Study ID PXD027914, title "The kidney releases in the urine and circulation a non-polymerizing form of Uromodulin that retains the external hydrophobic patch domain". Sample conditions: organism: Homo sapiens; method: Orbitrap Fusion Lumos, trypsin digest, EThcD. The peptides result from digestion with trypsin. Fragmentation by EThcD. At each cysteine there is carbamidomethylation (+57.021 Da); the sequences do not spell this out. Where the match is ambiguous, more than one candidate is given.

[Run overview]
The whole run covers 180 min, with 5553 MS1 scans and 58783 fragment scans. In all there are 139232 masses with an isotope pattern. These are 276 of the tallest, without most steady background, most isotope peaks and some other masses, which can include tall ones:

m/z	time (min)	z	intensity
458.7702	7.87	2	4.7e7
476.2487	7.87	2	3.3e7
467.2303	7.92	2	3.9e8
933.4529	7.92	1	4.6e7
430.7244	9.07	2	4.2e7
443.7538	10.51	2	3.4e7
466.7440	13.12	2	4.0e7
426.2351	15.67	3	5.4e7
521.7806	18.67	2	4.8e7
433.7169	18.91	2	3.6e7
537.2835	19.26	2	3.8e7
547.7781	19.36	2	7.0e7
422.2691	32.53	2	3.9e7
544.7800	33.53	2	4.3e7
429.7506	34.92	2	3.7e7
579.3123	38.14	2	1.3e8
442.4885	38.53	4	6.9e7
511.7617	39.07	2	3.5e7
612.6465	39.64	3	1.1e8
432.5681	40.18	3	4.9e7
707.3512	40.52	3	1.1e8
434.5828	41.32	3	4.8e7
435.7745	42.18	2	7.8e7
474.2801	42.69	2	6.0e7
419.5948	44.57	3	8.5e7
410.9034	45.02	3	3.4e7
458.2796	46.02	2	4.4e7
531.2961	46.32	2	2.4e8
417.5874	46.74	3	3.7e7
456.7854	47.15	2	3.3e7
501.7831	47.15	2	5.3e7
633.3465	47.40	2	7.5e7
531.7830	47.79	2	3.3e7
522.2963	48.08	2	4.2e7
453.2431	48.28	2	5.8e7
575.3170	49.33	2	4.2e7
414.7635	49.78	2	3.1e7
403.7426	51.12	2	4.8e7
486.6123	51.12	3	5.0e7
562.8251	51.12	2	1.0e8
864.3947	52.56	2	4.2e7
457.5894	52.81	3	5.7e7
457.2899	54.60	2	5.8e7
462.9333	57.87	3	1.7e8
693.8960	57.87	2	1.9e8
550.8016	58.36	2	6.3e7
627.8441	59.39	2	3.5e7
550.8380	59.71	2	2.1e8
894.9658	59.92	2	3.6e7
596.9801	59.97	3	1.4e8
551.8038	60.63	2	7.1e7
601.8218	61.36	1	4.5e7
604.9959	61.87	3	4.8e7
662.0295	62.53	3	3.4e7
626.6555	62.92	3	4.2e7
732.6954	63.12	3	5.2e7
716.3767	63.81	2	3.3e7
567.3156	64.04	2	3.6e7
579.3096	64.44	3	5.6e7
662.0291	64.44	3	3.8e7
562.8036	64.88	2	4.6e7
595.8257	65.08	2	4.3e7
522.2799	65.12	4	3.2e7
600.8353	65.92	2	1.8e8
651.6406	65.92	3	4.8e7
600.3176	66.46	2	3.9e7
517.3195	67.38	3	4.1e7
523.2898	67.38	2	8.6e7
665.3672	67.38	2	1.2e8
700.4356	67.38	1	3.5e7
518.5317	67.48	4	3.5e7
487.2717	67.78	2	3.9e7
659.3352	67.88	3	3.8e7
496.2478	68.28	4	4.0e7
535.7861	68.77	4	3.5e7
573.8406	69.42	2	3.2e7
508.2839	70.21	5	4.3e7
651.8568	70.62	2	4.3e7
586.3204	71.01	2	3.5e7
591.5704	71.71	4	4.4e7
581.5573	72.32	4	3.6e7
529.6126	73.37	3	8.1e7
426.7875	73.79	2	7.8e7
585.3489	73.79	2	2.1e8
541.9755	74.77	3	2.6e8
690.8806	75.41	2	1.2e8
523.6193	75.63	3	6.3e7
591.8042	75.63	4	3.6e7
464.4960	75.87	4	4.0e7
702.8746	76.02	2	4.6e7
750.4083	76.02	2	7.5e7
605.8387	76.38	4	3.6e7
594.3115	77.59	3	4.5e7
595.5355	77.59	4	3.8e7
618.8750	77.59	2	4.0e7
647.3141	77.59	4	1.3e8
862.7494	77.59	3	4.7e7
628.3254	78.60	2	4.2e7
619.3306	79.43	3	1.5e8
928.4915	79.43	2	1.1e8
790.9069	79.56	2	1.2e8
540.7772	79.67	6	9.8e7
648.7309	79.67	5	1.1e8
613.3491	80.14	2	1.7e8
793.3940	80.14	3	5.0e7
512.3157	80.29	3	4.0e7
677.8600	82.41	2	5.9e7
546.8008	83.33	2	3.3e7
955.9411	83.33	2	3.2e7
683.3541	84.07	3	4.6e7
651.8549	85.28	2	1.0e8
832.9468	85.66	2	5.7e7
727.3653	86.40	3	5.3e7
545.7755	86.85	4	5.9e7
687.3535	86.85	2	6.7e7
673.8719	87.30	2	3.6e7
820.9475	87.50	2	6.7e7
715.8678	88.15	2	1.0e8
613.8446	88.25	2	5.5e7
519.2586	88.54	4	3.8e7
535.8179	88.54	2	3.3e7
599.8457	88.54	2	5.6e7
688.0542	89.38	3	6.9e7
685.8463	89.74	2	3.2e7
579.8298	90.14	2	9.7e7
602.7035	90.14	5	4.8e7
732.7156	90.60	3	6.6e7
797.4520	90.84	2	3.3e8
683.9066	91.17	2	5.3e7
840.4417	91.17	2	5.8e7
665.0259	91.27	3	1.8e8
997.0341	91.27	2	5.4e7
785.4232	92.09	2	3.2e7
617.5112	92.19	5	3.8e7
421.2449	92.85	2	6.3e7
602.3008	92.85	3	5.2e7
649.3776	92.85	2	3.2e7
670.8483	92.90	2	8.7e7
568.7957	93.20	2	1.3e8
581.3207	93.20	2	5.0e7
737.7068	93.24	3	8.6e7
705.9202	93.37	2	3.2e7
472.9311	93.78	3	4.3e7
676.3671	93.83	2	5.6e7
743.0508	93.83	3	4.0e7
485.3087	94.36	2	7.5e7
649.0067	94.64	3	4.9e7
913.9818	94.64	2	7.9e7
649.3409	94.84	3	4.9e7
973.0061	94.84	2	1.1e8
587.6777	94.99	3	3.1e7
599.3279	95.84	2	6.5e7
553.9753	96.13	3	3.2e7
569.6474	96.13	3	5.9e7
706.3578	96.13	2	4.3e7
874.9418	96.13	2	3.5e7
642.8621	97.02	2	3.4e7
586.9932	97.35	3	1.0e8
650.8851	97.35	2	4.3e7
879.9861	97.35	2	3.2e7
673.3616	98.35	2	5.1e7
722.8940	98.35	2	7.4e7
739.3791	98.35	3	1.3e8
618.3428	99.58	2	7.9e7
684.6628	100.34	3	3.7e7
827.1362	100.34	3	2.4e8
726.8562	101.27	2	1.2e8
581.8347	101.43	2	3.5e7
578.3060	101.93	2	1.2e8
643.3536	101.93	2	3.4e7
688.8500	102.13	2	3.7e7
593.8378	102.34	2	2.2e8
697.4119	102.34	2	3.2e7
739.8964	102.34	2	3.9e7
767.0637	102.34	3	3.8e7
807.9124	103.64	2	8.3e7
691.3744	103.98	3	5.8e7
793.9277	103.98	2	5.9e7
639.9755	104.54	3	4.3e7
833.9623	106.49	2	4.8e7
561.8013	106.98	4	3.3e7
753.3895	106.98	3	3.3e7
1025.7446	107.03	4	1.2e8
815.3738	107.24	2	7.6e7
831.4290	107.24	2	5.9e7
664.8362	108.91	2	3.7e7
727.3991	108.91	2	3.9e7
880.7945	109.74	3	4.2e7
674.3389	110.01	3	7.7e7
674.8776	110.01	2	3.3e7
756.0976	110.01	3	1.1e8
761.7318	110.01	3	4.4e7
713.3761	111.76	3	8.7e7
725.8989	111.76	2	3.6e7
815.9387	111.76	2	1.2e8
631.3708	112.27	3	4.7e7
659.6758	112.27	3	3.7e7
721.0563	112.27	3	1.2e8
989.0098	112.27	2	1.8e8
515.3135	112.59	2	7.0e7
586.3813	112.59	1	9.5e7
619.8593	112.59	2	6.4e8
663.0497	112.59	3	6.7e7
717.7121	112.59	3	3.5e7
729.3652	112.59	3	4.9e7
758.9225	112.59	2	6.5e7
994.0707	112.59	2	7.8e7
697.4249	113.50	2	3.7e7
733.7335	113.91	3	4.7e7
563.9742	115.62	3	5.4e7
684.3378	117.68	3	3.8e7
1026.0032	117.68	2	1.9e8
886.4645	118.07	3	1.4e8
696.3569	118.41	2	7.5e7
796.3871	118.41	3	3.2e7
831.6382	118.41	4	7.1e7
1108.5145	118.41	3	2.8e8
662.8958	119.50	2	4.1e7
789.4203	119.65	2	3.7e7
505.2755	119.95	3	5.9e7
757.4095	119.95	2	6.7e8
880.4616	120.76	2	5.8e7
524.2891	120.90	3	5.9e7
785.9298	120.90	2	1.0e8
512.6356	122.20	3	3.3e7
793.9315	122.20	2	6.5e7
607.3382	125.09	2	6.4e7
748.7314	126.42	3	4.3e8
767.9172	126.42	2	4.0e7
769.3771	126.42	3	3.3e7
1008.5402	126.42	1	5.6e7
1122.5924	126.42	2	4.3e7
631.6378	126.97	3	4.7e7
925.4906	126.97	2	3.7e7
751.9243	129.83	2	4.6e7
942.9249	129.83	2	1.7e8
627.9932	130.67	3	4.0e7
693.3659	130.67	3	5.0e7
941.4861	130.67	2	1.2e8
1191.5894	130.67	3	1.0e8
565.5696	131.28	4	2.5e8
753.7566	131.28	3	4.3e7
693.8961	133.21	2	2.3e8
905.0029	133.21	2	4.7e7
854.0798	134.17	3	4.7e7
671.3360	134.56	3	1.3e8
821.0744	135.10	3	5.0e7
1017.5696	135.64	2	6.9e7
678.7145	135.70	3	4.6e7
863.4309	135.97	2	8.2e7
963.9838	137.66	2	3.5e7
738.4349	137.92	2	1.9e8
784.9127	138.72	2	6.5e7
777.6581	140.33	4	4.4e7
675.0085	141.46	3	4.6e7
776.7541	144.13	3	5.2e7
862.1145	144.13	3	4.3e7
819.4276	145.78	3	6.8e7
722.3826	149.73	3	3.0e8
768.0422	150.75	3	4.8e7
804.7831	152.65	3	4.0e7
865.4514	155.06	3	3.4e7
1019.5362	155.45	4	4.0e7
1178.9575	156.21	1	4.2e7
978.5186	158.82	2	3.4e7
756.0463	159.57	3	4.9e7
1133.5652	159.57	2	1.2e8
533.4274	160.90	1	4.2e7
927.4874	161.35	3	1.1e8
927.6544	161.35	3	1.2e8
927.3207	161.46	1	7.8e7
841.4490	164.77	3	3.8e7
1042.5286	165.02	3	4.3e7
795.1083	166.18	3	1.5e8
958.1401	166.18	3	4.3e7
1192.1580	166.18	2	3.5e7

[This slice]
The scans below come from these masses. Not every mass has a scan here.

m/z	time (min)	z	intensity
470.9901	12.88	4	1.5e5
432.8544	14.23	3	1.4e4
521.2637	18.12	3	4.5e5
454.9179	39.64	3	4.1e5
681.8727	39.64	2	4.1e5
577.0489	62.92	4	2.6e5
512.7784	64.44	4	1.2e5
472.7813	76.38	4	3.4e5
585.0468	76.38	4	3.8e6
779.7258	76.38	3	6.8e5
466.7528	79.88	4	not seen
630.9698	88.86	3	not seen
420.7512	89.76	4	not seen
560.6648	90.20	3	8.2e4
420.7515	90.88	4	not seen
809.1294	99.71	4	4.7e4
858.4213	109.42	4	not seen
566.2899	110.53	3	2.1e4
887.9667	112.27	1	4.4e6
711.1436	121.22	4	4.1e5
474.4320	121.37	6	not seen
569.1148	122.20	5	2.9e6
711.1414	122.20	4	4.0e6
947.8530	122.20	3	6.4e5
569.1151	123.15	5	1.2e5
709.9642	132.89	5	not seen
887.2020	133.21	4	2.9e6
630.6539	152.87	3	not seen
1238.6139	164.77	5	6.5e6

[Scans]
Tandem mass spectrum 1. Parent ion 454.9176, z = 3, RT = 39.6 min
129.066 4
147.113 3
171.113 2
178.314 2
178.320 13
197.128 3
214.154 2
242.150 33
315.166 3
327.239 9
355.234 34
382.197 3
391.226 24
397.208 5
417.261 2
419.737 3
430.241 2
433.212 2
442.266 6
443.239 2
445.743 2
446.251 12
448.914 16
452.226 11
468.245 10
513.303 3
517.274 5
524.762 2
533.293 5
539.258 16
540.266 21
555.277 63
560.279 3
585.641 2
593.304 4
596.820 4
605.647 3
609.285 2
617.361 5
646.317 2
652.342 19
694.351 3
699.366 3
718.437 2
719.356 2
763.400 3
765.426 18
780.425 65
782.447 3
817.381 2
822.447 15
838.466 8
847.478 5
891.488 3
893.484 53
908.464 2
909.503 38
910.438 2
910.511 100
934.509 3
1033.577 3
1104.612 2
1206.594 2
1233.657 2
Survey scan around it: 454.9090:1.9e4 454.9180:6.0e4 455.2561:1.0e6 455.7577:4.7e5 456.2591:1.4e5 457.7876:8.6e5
Interpreted peaks:
147.11 → y1
533.29 → y5
719.36 → y7
430.24 → z4
517.27 → z5
646.32 → z6
817.38 → z8
417.26 → b3
718.44 → c6
847.48 → c7
934.51 → c8
1033.58 → c9
1104.61 → c10
1233.66 → c11
448.91 → p-H2O³⁺
Sequence: RLFINGESVAEK
ID confidence: 90%
Further peaks fit a co-eluting peptide: AGLLSASYK, charge 2, m/z 455.26; its peaks: b2 129.07, b3 242.15, b4 355.23, y3 397.21, b5 442.27, y4 468.25, b6 513.30, y5 555.28, b8 763.40, y8 838.47

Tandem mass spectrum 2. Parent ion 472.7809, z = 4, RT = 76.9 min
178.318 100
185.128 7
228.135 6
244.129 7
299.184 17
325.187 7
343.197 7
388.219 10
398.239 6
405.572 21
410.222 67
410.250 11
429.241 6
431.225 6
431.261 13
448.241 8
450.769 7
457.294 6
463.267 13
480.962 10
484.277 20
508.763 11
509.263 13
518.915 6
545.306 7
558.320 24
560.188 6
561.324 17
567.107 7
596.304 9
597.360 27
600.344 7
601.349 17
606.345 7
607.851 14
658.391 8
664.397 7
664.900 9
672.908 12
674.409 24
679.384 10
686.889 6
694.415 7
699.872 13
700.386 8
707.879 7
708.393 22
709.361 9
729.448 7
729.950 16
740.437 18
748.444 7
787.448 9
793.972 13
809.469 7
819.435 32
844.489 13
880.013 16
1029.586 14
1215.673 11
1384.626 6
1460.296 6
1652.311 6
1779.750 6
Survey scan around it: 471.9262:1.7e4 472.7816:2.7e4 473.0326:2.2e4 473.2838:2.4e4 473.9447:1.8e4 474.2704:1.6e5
Interpreted peaks:
448.24 → y4
561.32 → y5
674.41 → y6
748.44 → y13²⁺
545.31 → z5
658.39 → z6
740.44 → z13²⁺
185.13 → b2
558.32 → b10²⁺
607.85 → b11²⁺
405.57 → b11³⁺
664.40 → b12²⁺
480.96 → b13³⁺
410.25 → c4
672.91 → c12²⁺
729.45 → c13²⁺
793.97 → c14²⁺
844.49 → c15²⁺
880.01 → c16²⁺
664.90 → b12²⁺+i
Sequence: ALAHLRDPQIVLLETAK
ID confidence: 99%

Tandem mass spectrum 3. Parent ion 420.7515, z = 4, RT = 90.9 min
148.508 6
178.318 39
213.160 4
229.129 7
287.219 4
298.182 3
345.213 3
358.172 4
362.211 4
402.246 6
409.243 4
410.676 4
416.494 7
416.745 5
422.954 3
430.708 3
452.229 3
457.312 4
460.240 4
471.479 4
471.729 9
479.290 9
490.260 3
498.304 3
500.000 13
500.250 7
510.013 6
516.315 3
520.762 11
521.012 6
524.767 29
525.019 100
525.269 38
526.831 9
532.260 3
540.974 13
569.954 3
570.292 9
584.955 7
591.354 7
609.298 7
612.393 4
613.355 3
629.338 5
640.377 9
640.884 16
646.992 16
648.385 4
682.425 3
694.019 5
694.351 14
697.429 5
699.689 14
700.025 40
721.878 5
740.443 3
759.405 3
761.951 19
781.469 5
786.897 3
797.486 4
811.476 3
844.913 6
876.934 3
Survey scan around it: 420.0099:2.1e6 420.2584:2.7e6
Interpreted peaks:
516.32 → y4
479.29 → y8²⁺
648.39 → y11²⁺
629.34 → z5
640.38 → z11²⁺
498.30 → b4
298.18 → b5²⁺
362.21 → b6²⁺
287.22 → c2
402.25 → c3
740.44 → c6
811.48 → c7
526.83 → c9²⁺
591.35 → c10²⁺
640.88 → c11²⁺
697.43 → c12²⁺
761.95 → c13²⁺
416.49 → p-NH3⁴⁺
416.75 → p-NH3⁴⁺+i
Sequence: LRDLPQALKEVLER
ID confidence: 99%

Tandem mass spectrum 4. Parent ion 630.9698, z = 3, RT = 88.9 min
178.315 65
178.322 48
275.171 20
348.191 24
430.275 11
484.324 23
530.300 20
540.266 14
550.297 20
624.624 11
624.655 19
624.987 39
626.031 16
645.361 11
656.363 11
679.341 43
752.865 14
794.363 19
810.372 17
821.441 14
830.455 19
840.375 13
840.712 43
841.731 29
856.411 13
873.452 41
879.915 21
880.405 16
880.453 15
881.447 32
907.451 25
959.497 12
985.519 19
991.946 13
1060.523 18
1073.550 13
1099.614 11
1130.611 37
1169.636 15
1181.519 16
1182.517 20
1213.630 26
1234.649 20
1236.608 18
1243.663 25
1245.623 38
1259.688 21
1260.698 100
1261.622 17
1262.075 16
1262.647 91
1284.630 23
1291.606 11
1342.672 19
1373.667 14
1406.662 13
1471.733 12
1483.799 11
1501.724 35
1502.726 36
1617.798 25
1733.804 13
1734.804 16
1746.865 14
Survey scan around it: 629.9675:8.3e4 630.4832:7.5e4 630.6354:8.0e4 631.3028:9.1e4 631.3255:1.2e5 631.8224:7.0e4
Interpreted peaks:
856.41 → z14²⁺
348.19 → b3
794.36 → b13²⁺
1291.61 → c10
1733.80 → c14
1284.63 → z10+H
1734.80 → c14+i
Sequence: YALEDFM(+15.99)KPYALEER
ID confidence: 90%

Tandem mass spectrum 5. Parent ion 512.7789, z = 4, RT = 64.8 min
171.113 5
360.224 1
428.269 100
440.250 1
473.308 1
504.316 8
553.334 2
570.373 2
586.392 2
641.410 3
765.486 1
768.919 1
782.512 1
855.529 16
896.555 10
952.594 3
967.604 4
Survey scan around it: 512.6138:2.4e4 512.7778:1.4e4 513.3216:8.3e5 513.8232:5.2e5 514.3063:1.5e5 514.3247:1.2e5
Interpreted peaks: nothing assigned
Sequence: unknown
Some peaks fit a peptide that may have been co-isolated: GIPTALIVNK, charge 2, m/z 513.32; its peaks: b2 171.11, y3 360.22, b5 440.25, y4 473.31, b6 553.33, y5 586.39, b8 765.49, y8 855.53

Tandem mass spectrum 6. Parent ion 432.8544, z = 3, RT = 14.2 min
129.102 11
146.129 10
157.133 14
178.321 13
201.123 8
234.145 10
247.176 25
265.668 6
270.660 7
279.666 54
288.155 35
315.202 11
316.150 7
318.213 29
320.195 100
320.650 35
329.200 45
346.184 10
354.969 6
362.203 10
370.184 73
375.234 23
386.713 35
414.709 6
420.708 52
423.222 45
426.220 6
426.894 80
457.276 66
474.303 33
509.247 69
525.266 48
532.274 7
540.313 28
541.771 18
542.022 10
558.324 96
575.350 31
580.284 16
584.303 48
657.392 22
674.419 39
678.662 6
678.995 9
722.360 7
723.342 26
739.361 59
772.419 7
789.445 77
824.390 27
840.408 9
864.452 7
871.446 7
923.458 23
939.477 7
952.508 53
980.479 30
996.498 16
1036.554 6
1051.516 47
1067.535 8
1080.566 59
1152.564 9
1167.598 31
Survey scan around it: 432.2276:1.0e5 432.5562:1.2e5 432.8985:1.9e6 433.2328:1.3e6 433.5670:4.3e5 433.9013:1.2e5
Interpreted peaks: nothing assigned
Sequence: no reliable match
Some peaks fit a peptide that may have been co-isolated: KTAGVTVDYQSK, charge 3, m/z 432.90; its peaks: y2 234.15, y3 362.20, b5 457.28, y4 525.27, b6 558.32, b7 657.39, y6 739.36, b8 772.42, y7 840.41, y8 939.48, y9 996.50, y10 1067.54

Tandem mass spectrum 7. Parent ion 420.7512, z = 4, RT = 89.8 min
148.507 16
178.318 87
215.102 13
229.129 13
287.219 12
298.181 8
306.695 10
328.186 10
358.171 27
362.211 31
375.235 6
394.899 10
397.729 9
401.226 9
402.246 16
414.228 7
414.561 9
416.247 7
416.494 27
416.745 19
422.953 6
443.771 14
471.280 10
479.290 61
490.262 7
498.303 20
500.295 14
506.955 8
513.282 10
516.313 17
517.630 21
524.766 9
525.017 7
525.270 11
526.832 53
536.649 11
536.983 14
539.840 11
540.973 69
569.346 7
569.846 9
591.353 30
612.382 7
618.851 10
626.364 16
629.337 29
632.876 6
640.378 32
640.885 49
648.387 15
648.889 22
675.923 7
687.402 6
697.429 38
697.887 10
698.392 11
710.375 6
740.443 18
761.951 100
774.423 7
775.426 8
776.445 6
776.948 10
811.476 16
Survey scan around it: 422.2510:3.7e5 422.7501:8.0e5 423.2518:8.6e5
Same precursor as scan 3. Recurring here: scan 3's c11²⁺, c12²⁺, c13²⁺, y4, y8²⁺, y11²⁺, z5 and z11²⁺.
Interpreted peaks:
516.31 → y4
443.77 → y7²⁺
479.29 → y8²⁺
394.90 → y10³⁺
648.39 → y11²⁺
401.23 → z3
500.30 → z4
629.34 → z5
471.28 → z8²⁺
640.38 → z11²⁺
697.89 → z12²⁺
517.63 → z13³⁺
498.30 → b4
298.18 → b5²⁺
362.21 → b6²⁺
397.73 → b7²⁺
287.22 → c2
402.25 → c3
612.38 → c5
306.70 → c5²⁺
740.44 → c6
811.48 → c7
526.83 → c9²⁺
591.35 → c10²⁺
640.89 → c11²⁺
697.43 → c12²⁺
761.95 → c13²⁺
776.45 → b7-H2O
416.25 → p-H2O⁴⁺
416.49 → p-NH3⁴⁺
416.75 → p-NH3⁴⁺+i
648.89 → y11²⁺+i
698.39 → z12²⁺+i
Sequence: LRDLPQALKEVLER
ID confidence: 99%

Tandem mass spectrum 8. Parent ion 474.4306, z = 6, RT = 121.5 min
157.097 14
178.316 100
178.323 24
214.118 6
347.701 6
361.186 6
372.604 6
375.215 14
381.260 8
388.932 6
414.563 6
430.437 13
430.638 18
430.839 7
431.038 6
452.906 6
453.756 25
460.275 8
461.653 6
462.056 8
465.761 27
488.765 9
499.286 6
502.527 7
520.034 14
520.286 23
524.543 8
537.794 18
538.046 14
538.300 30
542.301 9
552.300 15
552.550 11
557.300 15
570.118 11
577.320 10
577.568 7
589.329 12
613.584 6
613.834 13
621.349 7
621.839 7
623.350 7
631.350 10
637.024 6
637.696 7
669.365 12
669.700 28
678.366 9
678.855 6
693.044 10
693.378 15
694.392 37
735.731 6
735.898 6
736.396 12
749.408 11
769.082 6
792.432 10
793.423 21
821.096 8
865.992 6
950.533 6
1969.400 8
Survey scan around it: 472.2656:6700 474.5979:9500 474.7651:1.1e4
Interpreted peaks:
538.30 → y4
694.39 → y6
347.70 → y6²⁺
375.22 → z3
621.35 → z5
678.37 → z6
749.41 → z7
577.32 → z16³⁺
631.35 → b16³⁺
669.37 → b17³⁺
693.04 → b18³⁺
735.73 → b20³⁺
381.26 → c3
488.77 → c8²⁺
557.30 → c9²⁺
414.56 → c10³⁺
678.86 → c11²⁺
452.91 → c11³⁺
637.02 → c16³⁺
669.70 → b17³⁺+i
693.38 → b18³⁺+i
Sequence: LLHTIDEHHKDINLLVNAAGVFFPK
ID confidence: 99%

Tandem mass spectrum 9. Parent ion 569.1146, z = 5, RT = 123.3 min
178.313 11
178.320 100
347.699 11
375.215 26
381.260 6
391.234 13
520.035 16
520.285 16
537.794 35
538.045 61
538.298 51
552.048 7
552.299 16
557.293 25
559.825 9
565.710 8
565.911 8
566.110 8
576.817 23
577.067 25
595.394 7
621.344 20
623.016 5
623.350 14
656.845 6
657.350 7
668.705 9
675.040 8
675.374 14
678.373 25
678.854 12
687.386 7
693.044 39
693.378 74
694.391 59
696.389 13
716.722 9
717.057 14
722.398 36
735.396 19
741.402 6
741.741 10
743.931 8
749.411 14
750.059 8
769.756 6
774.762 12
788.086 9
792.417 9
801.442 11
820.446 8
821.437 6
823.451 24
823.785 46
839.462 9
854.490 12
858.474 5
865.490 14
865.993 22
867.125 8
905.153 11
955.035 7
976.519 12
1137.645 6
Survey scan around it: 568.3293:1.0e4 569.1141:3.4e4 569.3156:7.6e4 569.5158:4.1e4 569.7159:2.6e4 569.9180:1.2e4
The same neutral mass as scan 8, in a different charge state, but 2 min later. Shared peaks include that scan's c9²⁺, c11²⁺, y4, y6, y6²⁺, z3, z6 and z7.
Interpreted peaks:
391.23 → y3
538.30 → y4
694.39 → y6
347.70 → y6²⁺
717.06 → y19³⁺
375.22 → z3
678.37 → z6
749.41 → z7
820.45 → z8
687.39 → z13²⁺
743.93 → z14²⁺
801.44 → z15²⁺
865.49 → z16²⁺
623.02 → z17³⁺
668.71 → z18³⁺
750.06 → z20³⁺
821.44 → z22³⁺
867.13 → z23³⁺
693.04 → b18³⁺
716.72 → b19³⁺
381.26 → c3
595.39 → c5
839.46 → c7
976.52 → c8
557.29 → c9²⁺
678.85 → c11²⁺
735.40 → c12²⁺
792.42 → c13²⁺
955.04 → c16²⁺
675.04 → c17³⁺
722.40 → c19³⁺
741.40 → c20³⁺
823.45 → c22³⁺
565.71 → p-NH3⁵⁺
565.91 → p-NH3⁵⁺+i
566.11 → p-NH3⁵⁺+2i
675.37 → c17³⁺+i
693.38 → b18³⁺+i
741.74 → c20³⁺+i
823.79 → c22³⁺+i
865.99 → z16²⁺+i
Sequence: LLHTIDEHHKDINLLVNAAGVFFPK
ID confidence: 99%

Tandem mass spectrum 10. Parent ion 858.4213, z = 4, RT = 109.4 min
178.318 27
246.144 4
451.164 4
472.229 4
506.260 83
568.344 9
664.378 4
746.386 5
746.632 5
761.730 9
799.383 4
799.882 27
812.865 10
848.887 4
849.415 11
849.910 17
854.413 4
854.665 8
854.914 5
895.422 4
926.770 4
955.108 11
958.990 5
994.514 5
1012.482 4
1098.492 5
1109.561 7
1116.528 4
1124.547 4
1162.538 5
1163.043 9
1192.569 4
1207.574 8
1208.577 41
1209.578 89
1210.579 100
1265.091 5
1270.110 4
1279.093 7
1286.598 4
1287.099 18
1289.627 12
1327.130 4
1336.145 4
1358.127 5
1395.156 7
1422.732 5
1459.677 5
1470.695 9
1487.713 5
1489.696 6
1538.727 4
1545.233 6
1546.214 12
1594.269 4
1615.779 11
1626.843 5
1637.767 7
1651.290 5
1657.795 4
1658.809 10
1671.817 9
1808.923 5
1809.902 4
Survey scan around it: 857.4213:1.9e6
Interpreted peaks:
568.34 → y5
1671.82 → b16
1594.27 → c30²⁺
1651.29 → c31²⁺
1487.71 → y13-NH3
246.14 → z2+H
1012.48 → b20-H2O²⁺
Sequence: GSSNQLASQVVEEGERSPADVIYTEESPPLNK
ID confidence: 60%
Next best: another sequence or form (40%)

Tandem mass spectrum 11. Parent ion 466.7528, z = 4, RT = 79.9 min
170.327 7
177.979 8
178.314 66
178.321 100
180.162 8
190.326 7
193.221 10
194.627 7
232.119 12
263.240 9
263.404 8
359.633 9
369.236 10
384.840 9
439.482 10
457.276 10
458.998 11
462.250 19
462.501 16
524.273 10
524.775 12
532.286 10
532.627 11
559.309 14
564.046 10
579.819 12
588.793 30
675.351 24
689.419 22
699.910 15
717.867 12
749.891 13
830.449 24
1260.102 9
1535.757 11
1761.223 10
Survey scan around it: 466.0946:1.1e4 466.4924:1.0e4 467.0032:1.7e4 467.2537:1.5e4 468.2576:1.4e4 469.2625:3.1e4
Interpreted peaks:
532.29 → y8²⁺
717.87 → y11²⁺
559.31 → y13³⁺
369.24 → z3
524.27 → z8²⁺
588.79 → z9²⁺
830.45 → z13²⁺
689.42 → c6
675.35 → c11²⁺
462.25 → p-H2O⁴⁺
462.50 → p-H2O⁴⁺+i
524.78 → z8²⁺+i
Sequence: STLKLEEAWHHFIPR
ID confidence: 90%

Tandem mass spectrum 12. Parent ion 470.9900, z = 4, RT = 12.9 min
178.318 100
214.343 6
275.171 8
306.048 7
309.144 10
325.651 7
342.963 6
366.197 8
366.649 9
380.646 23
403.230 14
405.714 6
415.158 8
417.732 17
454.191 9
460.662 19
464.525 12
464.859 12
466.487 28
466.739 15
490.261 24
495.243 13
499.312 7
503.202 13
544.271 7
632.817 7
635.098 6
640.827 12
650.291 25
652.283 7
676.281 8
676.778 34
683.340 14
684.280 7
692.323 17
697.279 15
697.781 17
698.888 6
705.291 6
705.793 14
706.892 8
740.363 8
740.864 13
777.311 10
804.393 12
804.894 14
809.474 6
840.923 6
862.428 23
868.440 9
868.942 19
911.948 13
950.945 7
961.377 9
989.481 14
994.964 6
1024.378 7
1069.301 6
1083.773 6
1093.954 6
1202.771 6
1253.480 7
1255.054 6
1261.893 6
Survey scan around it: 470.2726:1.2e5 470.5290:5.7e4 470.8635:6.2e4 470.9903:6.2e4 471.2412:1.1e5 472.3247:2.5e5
Interpreted peaks:
640.83 → y12²⁺
499.31 → z5
632.82 → z12²⁺
683.34 → z13²⁺
740.36 → z14²⁺
804.39 → z15²⁺
868.44 → z16²⁺
275.17 → c2
403.23 → c3
989.48 → c8
495.24 → c8²⁺
692.32 → c12²⁺
862.43 → c16²⁺
466.49 → p-H2O⁴⁺
466.74 → p-H2O⁴⁺+i
740.86 → z14²⁺+i
804.89 → z15²⁺+i
868.94 → z16²⁺+i
Sequence: EKQNTAYHEAGHAIVGR
ID confidence: 99%

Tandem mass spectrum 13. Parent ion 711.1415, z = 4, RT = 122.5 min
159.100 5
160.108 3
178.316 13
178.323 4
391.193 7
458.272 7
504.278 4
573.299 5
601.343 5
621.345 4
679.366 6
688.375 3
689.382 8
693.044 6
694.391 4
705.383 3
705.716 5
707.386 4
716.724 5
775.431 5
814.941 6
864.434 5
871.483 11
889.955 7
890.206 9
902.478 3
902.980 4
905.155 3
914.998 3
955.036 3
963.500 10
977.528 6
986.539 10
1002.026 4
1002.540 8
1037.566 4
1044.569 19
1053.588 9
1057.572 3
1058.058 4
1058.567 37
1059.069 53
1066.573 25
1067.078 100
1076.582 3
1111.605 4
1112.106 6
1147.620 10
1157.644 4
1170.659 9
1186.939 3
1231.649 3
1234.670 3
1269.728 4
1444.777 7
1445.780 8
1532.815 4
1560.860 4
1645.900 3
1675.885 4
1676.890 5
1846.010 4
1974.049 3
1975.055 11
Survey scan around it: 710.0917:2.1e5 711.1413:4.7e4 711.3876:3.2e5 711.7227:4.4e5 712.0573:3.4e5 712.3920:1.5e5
Same neutral mass as scan 9, at another charge. Shared peaks include scan 9's b18³⁺, b19³⁺, c16²⁺ and y6.
Interpreted peaks:
694.39 → y6
621.35 → z5
1002.54 → z18²⁺
1067.08 → z19²⁺
1231.65 → z22²⁺
693.04 → b18³⁺
716.72 → b19³⁺
955.04 → c16²⁺
1111.61 → c20²⁺
1234.67 → c22²⁺
1066.57 → y19-NH3²⁺
1112.11 → c20²⁺+i
Sequence: LLHTIDEHHKDINLLVNAAGVFFPK
ID confidence: 90%

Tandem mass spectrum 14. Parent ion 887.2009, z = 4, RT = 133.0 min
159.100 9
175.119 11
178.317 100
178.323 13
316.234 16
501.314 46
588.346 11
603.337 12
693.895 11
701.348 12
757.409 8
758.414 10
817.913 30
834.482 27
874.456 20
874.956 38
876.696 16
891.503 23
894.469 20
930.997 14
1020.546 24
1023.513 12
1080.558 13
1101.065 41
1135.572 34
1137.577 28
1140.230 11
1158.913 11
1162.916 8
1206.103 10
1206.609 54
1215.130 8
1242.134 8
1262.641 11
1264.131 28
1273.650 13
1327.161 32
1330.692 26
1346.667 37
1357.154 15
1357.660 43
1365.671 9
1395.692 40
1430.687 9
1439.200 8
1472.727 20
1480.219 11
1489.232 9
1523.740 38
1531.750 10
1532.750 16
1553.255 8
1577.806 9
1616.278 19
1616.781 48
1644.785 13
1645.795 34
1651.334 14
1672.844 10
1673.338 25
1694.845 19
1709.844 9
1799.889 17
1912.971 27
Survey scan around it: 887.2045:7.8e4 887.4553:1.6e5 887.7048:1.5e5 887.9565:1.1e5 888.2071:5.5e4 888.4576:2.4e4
Interpreted peaks:
175.12 → y1
1531.75 → y27²⁺
159.10 → z1
603.34 → z5
757.41 → z7
894.47 → z8
1023.51 → z9
1273.65 → z11
817.91 → z14²⁺
874.46 → z15²⁺
931.00 → z16²⁺
1101.07 → z19²⁺
1206.61 → z21²⁺
1264.13 → z22²⁺
1357.15 → z24²⁺
1430.69 → z25²⁺
1480.22 → z26²⁺
1523.74 → z27²⁺
1616.28 → z29²⁺
1644.79 → z30²⁺
316.23 → c3
501.31 → c5
588.35 → c6
834.48 → c8
891.50 → c9
1020.55 → c10
1135.57 → c11
1346.67 → c13
1799.89 → c17
1912.97 → c18
1137.58 → c21²⁺
1206.10 → c22²⁺
1262.64 → c23²⁺
1327.16 → c24²⁺
1395.69 → c25²⁺
1472.73 → c27²⁺
1577.81 → c29²⁺
1651.33 → c30²⁺
1694.85 → c31²⁺
758.41 → z7+H
874.96 → z15²⁺+i
1357.66 → z24²⁺+i
1616.78 → z29²⁺+i
Sequence: LKGQGSVFGEDNPNPELLFVDHIEHGPLPFSR
ID confidence: 99%

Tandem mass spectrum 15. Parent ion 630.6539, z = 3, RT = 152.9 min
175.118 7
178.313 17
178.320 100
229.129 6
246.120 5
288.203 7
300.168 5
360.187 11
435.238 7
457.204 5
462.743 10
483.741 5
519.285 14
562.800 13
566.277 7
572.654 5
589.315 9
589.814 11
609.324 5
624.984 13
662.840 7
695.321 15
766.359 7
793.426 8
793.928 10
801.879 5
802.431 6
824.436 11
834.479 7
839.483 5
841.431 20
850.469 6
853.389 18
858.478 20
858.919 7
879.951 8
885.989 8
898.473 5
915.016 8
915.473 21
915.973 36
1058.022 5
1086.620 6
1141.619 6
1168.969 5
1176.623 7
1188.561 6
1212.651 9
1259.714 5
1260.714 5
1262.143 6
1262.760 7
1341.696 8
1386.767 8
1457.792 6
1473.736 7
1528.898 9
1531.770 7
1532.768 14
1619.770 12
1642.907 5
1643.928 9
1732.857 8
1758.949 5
Interpreted peaks:
175.12 → y1
288.20 → y2
435.24 → y3
566.28 → y4
695.32 → y5
766.36 → y6
853.39 → y7
483.74 → y8²⁺
1176.62 → z10
1531.77 → z14
879.95 → z16²⁺
457.20 → b4
360.19 → c3
1141.62 → c11
1212.65 → c12
1341.70 → c13
1619.77 → c15
1732.86 → c16
1532.77 → z14+H
Sequence: DQVNPGSLILSAEMM(+15.99)LR
ID confidence: 90%
Next best: DQVNPGSLILSAEM(+15.99)MLR (5%)

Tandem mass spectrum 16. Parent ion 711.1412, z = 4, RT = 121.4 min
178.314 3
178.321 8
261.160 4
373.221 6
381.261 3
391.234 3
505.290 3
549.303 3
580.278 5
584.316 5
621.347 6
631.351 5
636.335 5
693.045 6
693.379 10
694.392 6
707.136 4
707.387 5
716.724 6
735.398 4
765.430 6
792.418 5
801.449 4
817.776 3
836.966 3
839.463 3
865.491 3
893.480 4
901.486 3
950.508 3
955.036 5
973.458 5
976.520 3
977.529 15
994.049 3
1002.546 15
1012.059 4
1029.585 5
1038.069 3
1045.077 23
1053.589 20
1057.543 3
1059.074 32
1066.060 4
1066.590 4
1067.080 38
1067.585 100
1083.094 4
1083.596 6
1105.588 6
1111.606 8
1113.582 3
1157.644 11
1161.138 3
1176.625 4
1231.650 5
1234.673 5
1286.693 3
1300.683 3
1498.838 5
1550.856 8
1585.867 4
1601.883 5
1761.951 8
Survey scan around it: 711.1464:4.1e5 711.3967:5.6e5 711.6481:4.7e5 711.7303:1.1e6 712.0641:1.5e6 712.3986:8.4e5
The same neutral mass as scan 9, at another charge, but 2 min earlier. The peaks in common include scan 9's c8, c12²⁺, c13²⁺, c16²⁺, y3, y6, z15²⁺ and z16²⁺.
Interpreted peaks:
391.23 → y3
694.39 → y6
765.43 → y7
950.51 → y9
621.35 → z5
1601.88 → z15
801.45 → z15²⁺
865.49 → z16²⁺
1002.55 → z18²⁺
1067.08 → z19²⁺
1231.65 → z22²⁺
631.35 → b16³⁺
693.05 → b18³⁺
716.72 → b19³⁺
817.78 → b22³⁺
381.26 → c3
839.46 → c7
976.52 → c8
1113.58 → c9
735.40 → c12²⁺
792.42 → c13²⁺
955.04 → c16²⁺
1012.06 → c17²⁺
1083.09 → c19²⁺
1111.61 → c20²⁺
1161.14 → c21²⁺
1234.67 → c22²⁺
373.22 → y3-H2O
1066.06 → b19-NH3²⁺
693.38 → b18³⁺+i
1083.60 → c19²⁺+i
Sequence: LLHTIDEHHKDINLLVNAAGVFFPK
ID confidence: 99%

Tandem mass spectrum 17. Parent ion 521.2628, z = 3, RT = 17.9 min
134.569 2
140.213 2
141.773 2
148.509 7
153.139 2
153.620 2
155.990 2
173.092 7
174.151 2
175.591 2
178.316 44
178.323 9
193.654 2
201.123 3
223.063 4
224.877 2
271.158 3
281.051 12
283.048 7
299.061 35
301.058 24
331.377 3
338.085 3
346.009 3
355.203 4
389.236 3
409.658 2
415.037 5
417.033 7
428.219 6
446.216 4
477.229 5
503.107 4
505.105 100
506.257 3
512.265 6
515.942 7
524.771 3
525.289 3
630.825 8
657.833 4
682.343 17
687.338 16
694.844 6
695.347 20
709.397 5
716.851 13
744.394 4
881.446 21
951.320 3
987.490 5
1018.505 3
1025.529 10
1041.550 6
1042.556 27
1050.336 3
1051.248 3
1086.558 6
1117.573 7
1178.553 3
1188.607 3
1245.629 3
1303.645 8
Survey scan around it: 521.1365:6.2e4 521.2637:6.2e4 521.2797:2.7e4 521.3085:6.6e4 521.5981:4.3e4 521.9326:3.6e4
Interpreted peaks:
630.83 → y11²⁺
695.35 → y12²⁺
446.22 → z3
682.34 → z5
987.49 → z8
1086.56 → z9
687.34 → z12²⁺
173.09 → b2
477.23 → c5
744.39 → c8
881.45 → c9
1018.51 → c10
1117.57 → c11
1303.65 → c12
716.85 → c13²⁺
1188.61 → z10+H
1245.63 → z11+H
Sequence: TAEGTVAPHHVWEK
ID confidence: 99%

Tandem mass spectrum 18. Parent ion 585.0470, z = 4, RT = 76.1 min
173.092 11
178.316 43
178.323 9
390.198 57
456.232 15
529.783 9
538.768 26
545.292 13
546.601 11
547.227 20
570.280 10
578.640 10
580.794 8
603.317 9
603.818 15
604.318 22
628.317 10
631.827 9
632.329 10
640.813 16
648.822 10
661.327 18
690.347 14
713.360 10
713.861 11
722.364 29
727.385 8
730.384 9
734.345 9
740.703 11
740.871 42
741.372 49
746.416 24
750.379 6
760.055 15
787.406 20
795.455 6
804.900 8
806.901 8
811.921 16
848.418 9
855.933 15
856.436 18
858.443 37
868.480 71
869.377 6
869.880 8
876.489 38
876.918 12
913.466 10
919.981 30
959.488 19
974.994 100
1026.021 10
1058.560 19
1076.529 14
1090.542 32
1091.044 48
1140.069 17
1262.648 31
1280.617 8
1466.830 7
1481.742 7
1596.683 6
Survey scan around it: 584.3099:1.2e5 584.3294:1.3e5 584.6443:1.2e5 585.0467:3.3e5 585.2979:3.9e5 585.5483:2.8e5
Interpreted peaks:
648.82 → y10²⁺
722.36 → y19³⁺
628.32 → z5
727.39 → z6
913.47 → z7
1076.53 → z8
538.77 → z8²⁺
1280.62 → z10
640.81 → z10²⁺
690.35 → z11²⁺
740.87 → z12²⁺
804.90 → z14²⁺
848.42 → z15²⁺
974.99 → z17²⁺
740.70 → z20³⁺
173.09 → b2
713.36 → b7
390.20 → c4
730.38 → c7
787.41 → c8
858.44 → c9
959.49 → c10
1058.56 → c11
529.78 → c11²⁺
603.32 → c12²⁺
1262.65 → c13
631.83 → c13²⁺
855.93 → c16²⁺
919.98 → c17²⁺
1026.02 → c19²⁺
1090.54 → c20²⁺
1481.74 → z12+H
545.29 → c5-H
580.79 → p-NH3⁴⁺
632.33 → c13²⁺+i
741.37 → z12²⁺+i
856.44 → c16²⁺+i
1091.04 → c20²⁺+i
Sequence: TAAERPSGATVFGYWVKDPER
ID confidence: 99%

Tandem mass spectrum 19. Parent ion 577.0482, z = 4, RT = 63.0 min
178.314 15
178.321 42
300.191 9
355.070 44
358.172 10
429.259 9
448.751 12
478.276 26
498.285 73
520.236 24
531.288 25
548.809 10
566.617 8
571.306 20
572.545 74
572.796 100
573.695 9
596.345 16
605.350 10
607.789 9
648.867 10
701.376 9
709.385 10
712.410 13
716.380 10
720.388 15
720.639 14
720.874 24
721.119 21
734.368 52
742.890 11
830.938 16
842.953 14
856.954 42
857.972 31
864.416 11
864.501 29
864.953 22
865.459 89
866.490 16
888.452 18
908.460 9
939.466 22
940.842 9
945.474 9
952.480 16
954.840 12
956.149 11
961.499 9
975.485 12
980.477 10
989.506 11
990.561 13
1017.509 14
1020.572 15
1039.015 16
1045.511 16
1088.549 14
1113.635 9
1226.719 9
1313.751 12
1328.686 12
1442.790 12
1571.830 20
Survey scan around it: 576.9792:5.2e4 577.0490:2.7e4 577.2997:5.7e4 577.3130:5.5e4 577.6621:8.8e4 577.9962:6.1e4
Interpreted peaks:
709.39 → y6
429.26 → z4
980.48 → z9
830.94 → z14²⁺
888.45 → z15²⁺
952.48 → z16²⁺
1045.51 → z18²⁺
566.62 → b15³⁺
531.29 → c5
742.89 → c13²⁺
939.47 → c16²⁺
1039.02 → c18²⁺
1088.55 → c19²⁺
572.55 → p-H2O⁴⁺
572.80 → p-NH3⁴⁺
Sequence: AKEGQDKIYYLTGETYAQVK
ID confidence: 99%

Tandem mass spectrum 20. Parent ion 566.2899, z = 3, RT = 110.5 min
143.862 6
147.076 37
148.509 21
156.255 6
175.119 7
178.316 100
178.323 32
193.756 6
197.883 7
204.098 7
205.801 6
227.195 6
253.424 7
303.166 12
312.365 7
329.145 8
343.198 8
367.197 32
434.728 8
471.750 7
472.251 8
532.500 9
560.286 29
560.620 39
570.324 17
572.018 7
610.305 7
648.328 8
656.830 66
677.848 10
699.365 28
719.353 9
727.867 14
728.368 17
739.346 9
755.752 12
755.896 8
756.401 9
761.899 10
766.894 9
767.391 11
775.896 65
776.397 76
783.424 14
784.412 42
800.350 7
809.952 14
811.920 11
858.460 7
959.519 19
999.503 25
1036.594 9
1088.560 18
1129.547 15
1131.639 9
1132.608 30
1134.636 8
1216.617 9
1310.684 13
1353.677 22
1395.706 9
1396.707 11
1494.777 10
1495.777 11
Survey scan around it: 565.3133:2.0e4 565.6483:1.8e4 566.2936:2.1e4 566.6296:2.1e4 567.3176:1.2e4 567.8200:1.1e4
Interpreted peaks:
147.08 → y1
434.73 → y7²⁺
656.83 → y11²⁺
755.90 → y13²⁺
784.41 → y14²⁺
610.31 → z5
739.35 → z6
999.50 → z8
1395.71 → z12
1494.78 → z13
776.40 → z14²⁺
719.35 → b13²⁺
775.90 → b14²⁺
204.10 → c2
303.17 → c3
570.32 → c6
699.37 → c7
959.52 → c9
1088.56 → c10
1216.62 → c11
1353.68 → c12
727.87 → c13²⁺
343.20 → y3-H2O
1129.55 → z9+H
1396.71 → z12+H
1495.78 → z13+H
367.20 → b4-H2O
766.89 → b14-H2O²⁺
560.29 → p-H2O³⁺
560.62 → p-NH3³⁺
728.37 → c13²⁺+i
756.40 → y13²⁺+i
767.39 → b14-H2O²⁺+i
Sequence: EGVVPAEFIEQHTLQ
ID confidence: 75%
Next best: EGVVPAEFLEQHTLQ (25%)

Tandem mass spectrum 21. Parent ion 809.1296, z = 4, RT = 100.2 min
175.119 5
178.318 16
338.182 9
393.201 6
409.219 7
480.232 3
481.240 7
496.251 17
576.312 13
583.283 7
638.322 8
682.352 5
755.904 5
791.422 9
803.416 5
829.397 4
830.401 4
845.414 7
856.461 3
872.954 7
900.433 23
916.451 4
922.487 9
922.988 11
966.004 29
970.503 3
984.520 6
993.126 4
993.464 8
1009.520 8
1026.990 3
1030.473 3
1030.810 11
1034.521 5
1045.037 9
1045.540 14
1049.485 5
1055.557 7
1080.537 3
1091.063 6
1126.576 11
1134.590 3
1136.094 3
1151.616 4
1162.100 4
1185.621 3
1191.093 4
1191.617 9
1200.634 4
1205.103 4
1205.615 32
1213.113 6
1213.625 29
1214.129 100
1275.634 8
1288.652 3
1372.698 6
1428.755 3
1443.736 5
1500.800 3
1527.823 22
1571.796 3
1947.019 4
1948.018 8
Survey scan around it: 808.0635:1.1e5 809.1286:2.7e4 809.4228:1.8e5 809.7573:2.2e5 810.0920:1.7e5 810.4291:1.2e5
Interpreted peaks: nothing assigned
Sequence: no reliable match
Some peaks fit a peptide that may have been co-isolated: SAALENRPQALPYVAYVSSAYR, charge 3, m/z 809.42; its peaks: y1 175.12, y2 338.18, y3 409.22, y4 496.25, y5 583.28, y6 682.35, y7 845.41, y8 916.45, b11 1151.62, y11 1275.63

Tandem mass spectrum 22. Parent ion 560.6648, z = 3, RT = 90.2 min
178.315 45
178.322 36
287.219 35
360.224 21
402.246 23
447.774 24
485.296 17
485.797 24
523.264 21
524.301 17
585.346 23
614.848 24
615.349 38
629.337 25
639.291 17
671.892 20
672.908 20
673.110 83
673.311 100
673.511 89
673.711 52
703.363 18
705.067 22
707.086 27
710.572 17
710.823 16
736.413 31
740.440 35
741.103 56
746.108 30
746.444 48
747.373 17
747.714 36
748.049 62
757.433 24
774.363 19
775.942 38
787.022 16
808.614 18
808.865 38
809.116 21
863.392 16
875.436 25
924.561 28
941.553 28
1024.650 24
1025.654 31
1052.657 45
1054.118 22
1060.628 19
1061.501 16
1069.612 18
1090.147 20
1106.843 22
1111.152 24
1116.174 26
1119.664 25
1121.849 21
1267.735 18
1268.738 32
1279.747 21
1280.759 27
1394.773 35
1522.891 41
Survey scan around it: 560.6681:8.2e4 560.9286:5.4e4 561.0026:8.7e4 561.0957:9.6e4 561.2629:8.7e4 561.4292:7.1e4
Same neutral mass as scan 7, in a different charge state and at about the same time. Shared peaks include scan 7's c2, c3, c6 and z5.
Interpreted peaks:
629.34 → z5
757.43 → z6
941.55 → z8
1069.61 → z9
1279.75 → z11
1394.77 → z12
775.94 → z13²⁺
287.22 → c2
402.25 → c3
740.44 → c6
924.56 → c8
1052.66 → c9
1280.76 → c11
1522.89 → c13
Sequence: LRDLPQALKEVLER
ID confidence: 99%

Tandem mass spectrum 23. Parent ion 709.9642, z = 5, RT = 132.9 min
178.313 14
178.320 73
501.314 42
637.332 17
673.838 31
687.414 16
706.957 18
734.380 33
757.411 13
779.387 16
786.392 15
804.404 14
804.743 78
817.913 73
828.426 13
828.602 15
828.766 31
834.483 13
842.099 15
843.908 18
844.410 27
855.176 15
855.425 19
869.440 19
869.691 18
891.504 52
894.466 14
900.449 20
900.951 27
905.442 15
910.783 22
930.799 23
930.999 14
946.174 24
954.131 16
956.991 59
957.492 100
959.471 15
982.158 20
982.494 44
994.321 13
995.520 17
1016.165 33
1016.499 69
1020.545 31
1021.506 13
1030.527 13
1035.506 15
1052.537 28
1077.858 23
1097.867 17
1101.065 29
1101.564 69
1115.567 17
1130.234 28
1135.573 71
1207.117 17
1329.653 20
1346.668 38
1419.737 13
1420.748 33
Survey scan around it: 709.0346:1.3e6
The same neutral mass as scan 14, in a different charge state and at about the same time. The peaks in common include scan 14's c10, c11, c13, z7, z8, z14²⁺, z16²⁺ and z19²⁺.
Interpreted peaks:
959.47 → y25³⁺
1021.51 → y27³⁺
757.41 → z7
894.47 → z8
637.33 → z11²⁺
817.91 → z14²⁺
931.00 → z16²⁺
995.52 → z17²⁺
1101.07 → z19²⁺
734.38 → z19³⁺
804.74 → z21³⁺
954.13 → z25³⁺
1016.17 → z27³⁺
1077.86 → z29³⁺
1329.65 → b13
501.31 → c5
687.41 → c7
834.48 → c8
891.50 → c9
1020.55 → c10
1135.57 → c11
1346.67 → c13
673.84 → c13²⁺
779.39 → c15²⁺
843.91 → c16²⁺
900.45 → c17²⁺
956.99 → c18²⁺
1030.53 → c19²⁺
804.40 → c22³⁺
842.10 → c23³⁺
930.80 → c25³⁺
982.16 → c27³⁺
1130.23 → c31³⁺
844.41 → c16²⁺+i
900.95 → c17²⁺+i
957.49 → c18²⁺+i
982.49 → c27³⁺+i
1016.50 → z27³⁺+i
1101.56 → z19²⁺+i
Sequence: LKGQGSVFGEDNPNPELLFVDHIEHGPLPFSR
ID confidence: 99%

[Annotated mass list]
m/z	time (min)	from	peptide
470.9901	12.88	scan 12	EKQNTAYHEAGHAIVGR
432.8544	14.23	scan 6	unassigned
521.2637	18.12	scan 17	TAEGTVAPHHVWEK
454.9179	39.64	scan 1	RLFINGESVAEK
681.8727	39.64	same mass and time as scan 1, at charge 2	RLFINGESVAEK
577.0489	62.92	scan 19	AKEGQDKIYYLTGETYAQVK
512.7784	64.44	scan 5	unassigned
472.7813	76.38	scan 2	ALAHLRDPQIVLLETAK
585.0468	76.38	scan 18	TAAERPSGATVFGYWVKDPER
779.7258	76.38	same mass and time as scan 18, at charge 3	TAAERPSGATVFGYWVKDPER
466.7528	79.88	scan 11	STLKLEEAWHHFIPR
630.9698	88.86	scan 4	YALEDFM(+15.99)KPYALEER
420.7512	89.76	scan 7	LRDLPQALKEVLER
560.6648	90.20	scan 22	LRDLPQALKEVLER
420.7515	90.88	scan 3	LRDLPQALKEVLER
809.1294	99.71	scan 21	unassigned
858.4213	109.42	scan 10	GSSNQLASQVVEEGERSPADVIYTEESPPLNK (uncertain)
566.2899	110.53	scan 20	EGVVPAEFIEQHTLQ (I or L uncertain)
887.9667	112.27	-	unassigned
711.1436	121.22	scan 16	LLHTIDEHHKDINLLVNAAGVFFPK
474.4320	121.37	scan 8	LLHTIDEHHKDINLLVNAAGVFFPK
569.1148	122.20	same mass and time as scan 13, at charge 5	LLHTIDEHHKDINLLVNAAGVFFPK
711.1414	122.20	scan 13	LLHTIDEHHKDINLLVNAAGVFFPK
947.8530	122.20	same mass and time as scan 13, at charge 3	LLHTIDEHHKDINLLVNAAGVFFPK
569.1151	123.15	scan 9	LLHTIDEHHKDINLLVNAAGVFFPK
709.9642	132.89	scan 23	LKGQGSVFGEDNPNPELLFVDHIEHGPLPFSR
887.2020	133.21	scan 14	LKGQGSVFGEDNPNPELLFVDHIEHGPLPFSR
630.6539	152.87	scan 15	DQVNPGSLILSAEMM(+15.99)LR (site uncertain)
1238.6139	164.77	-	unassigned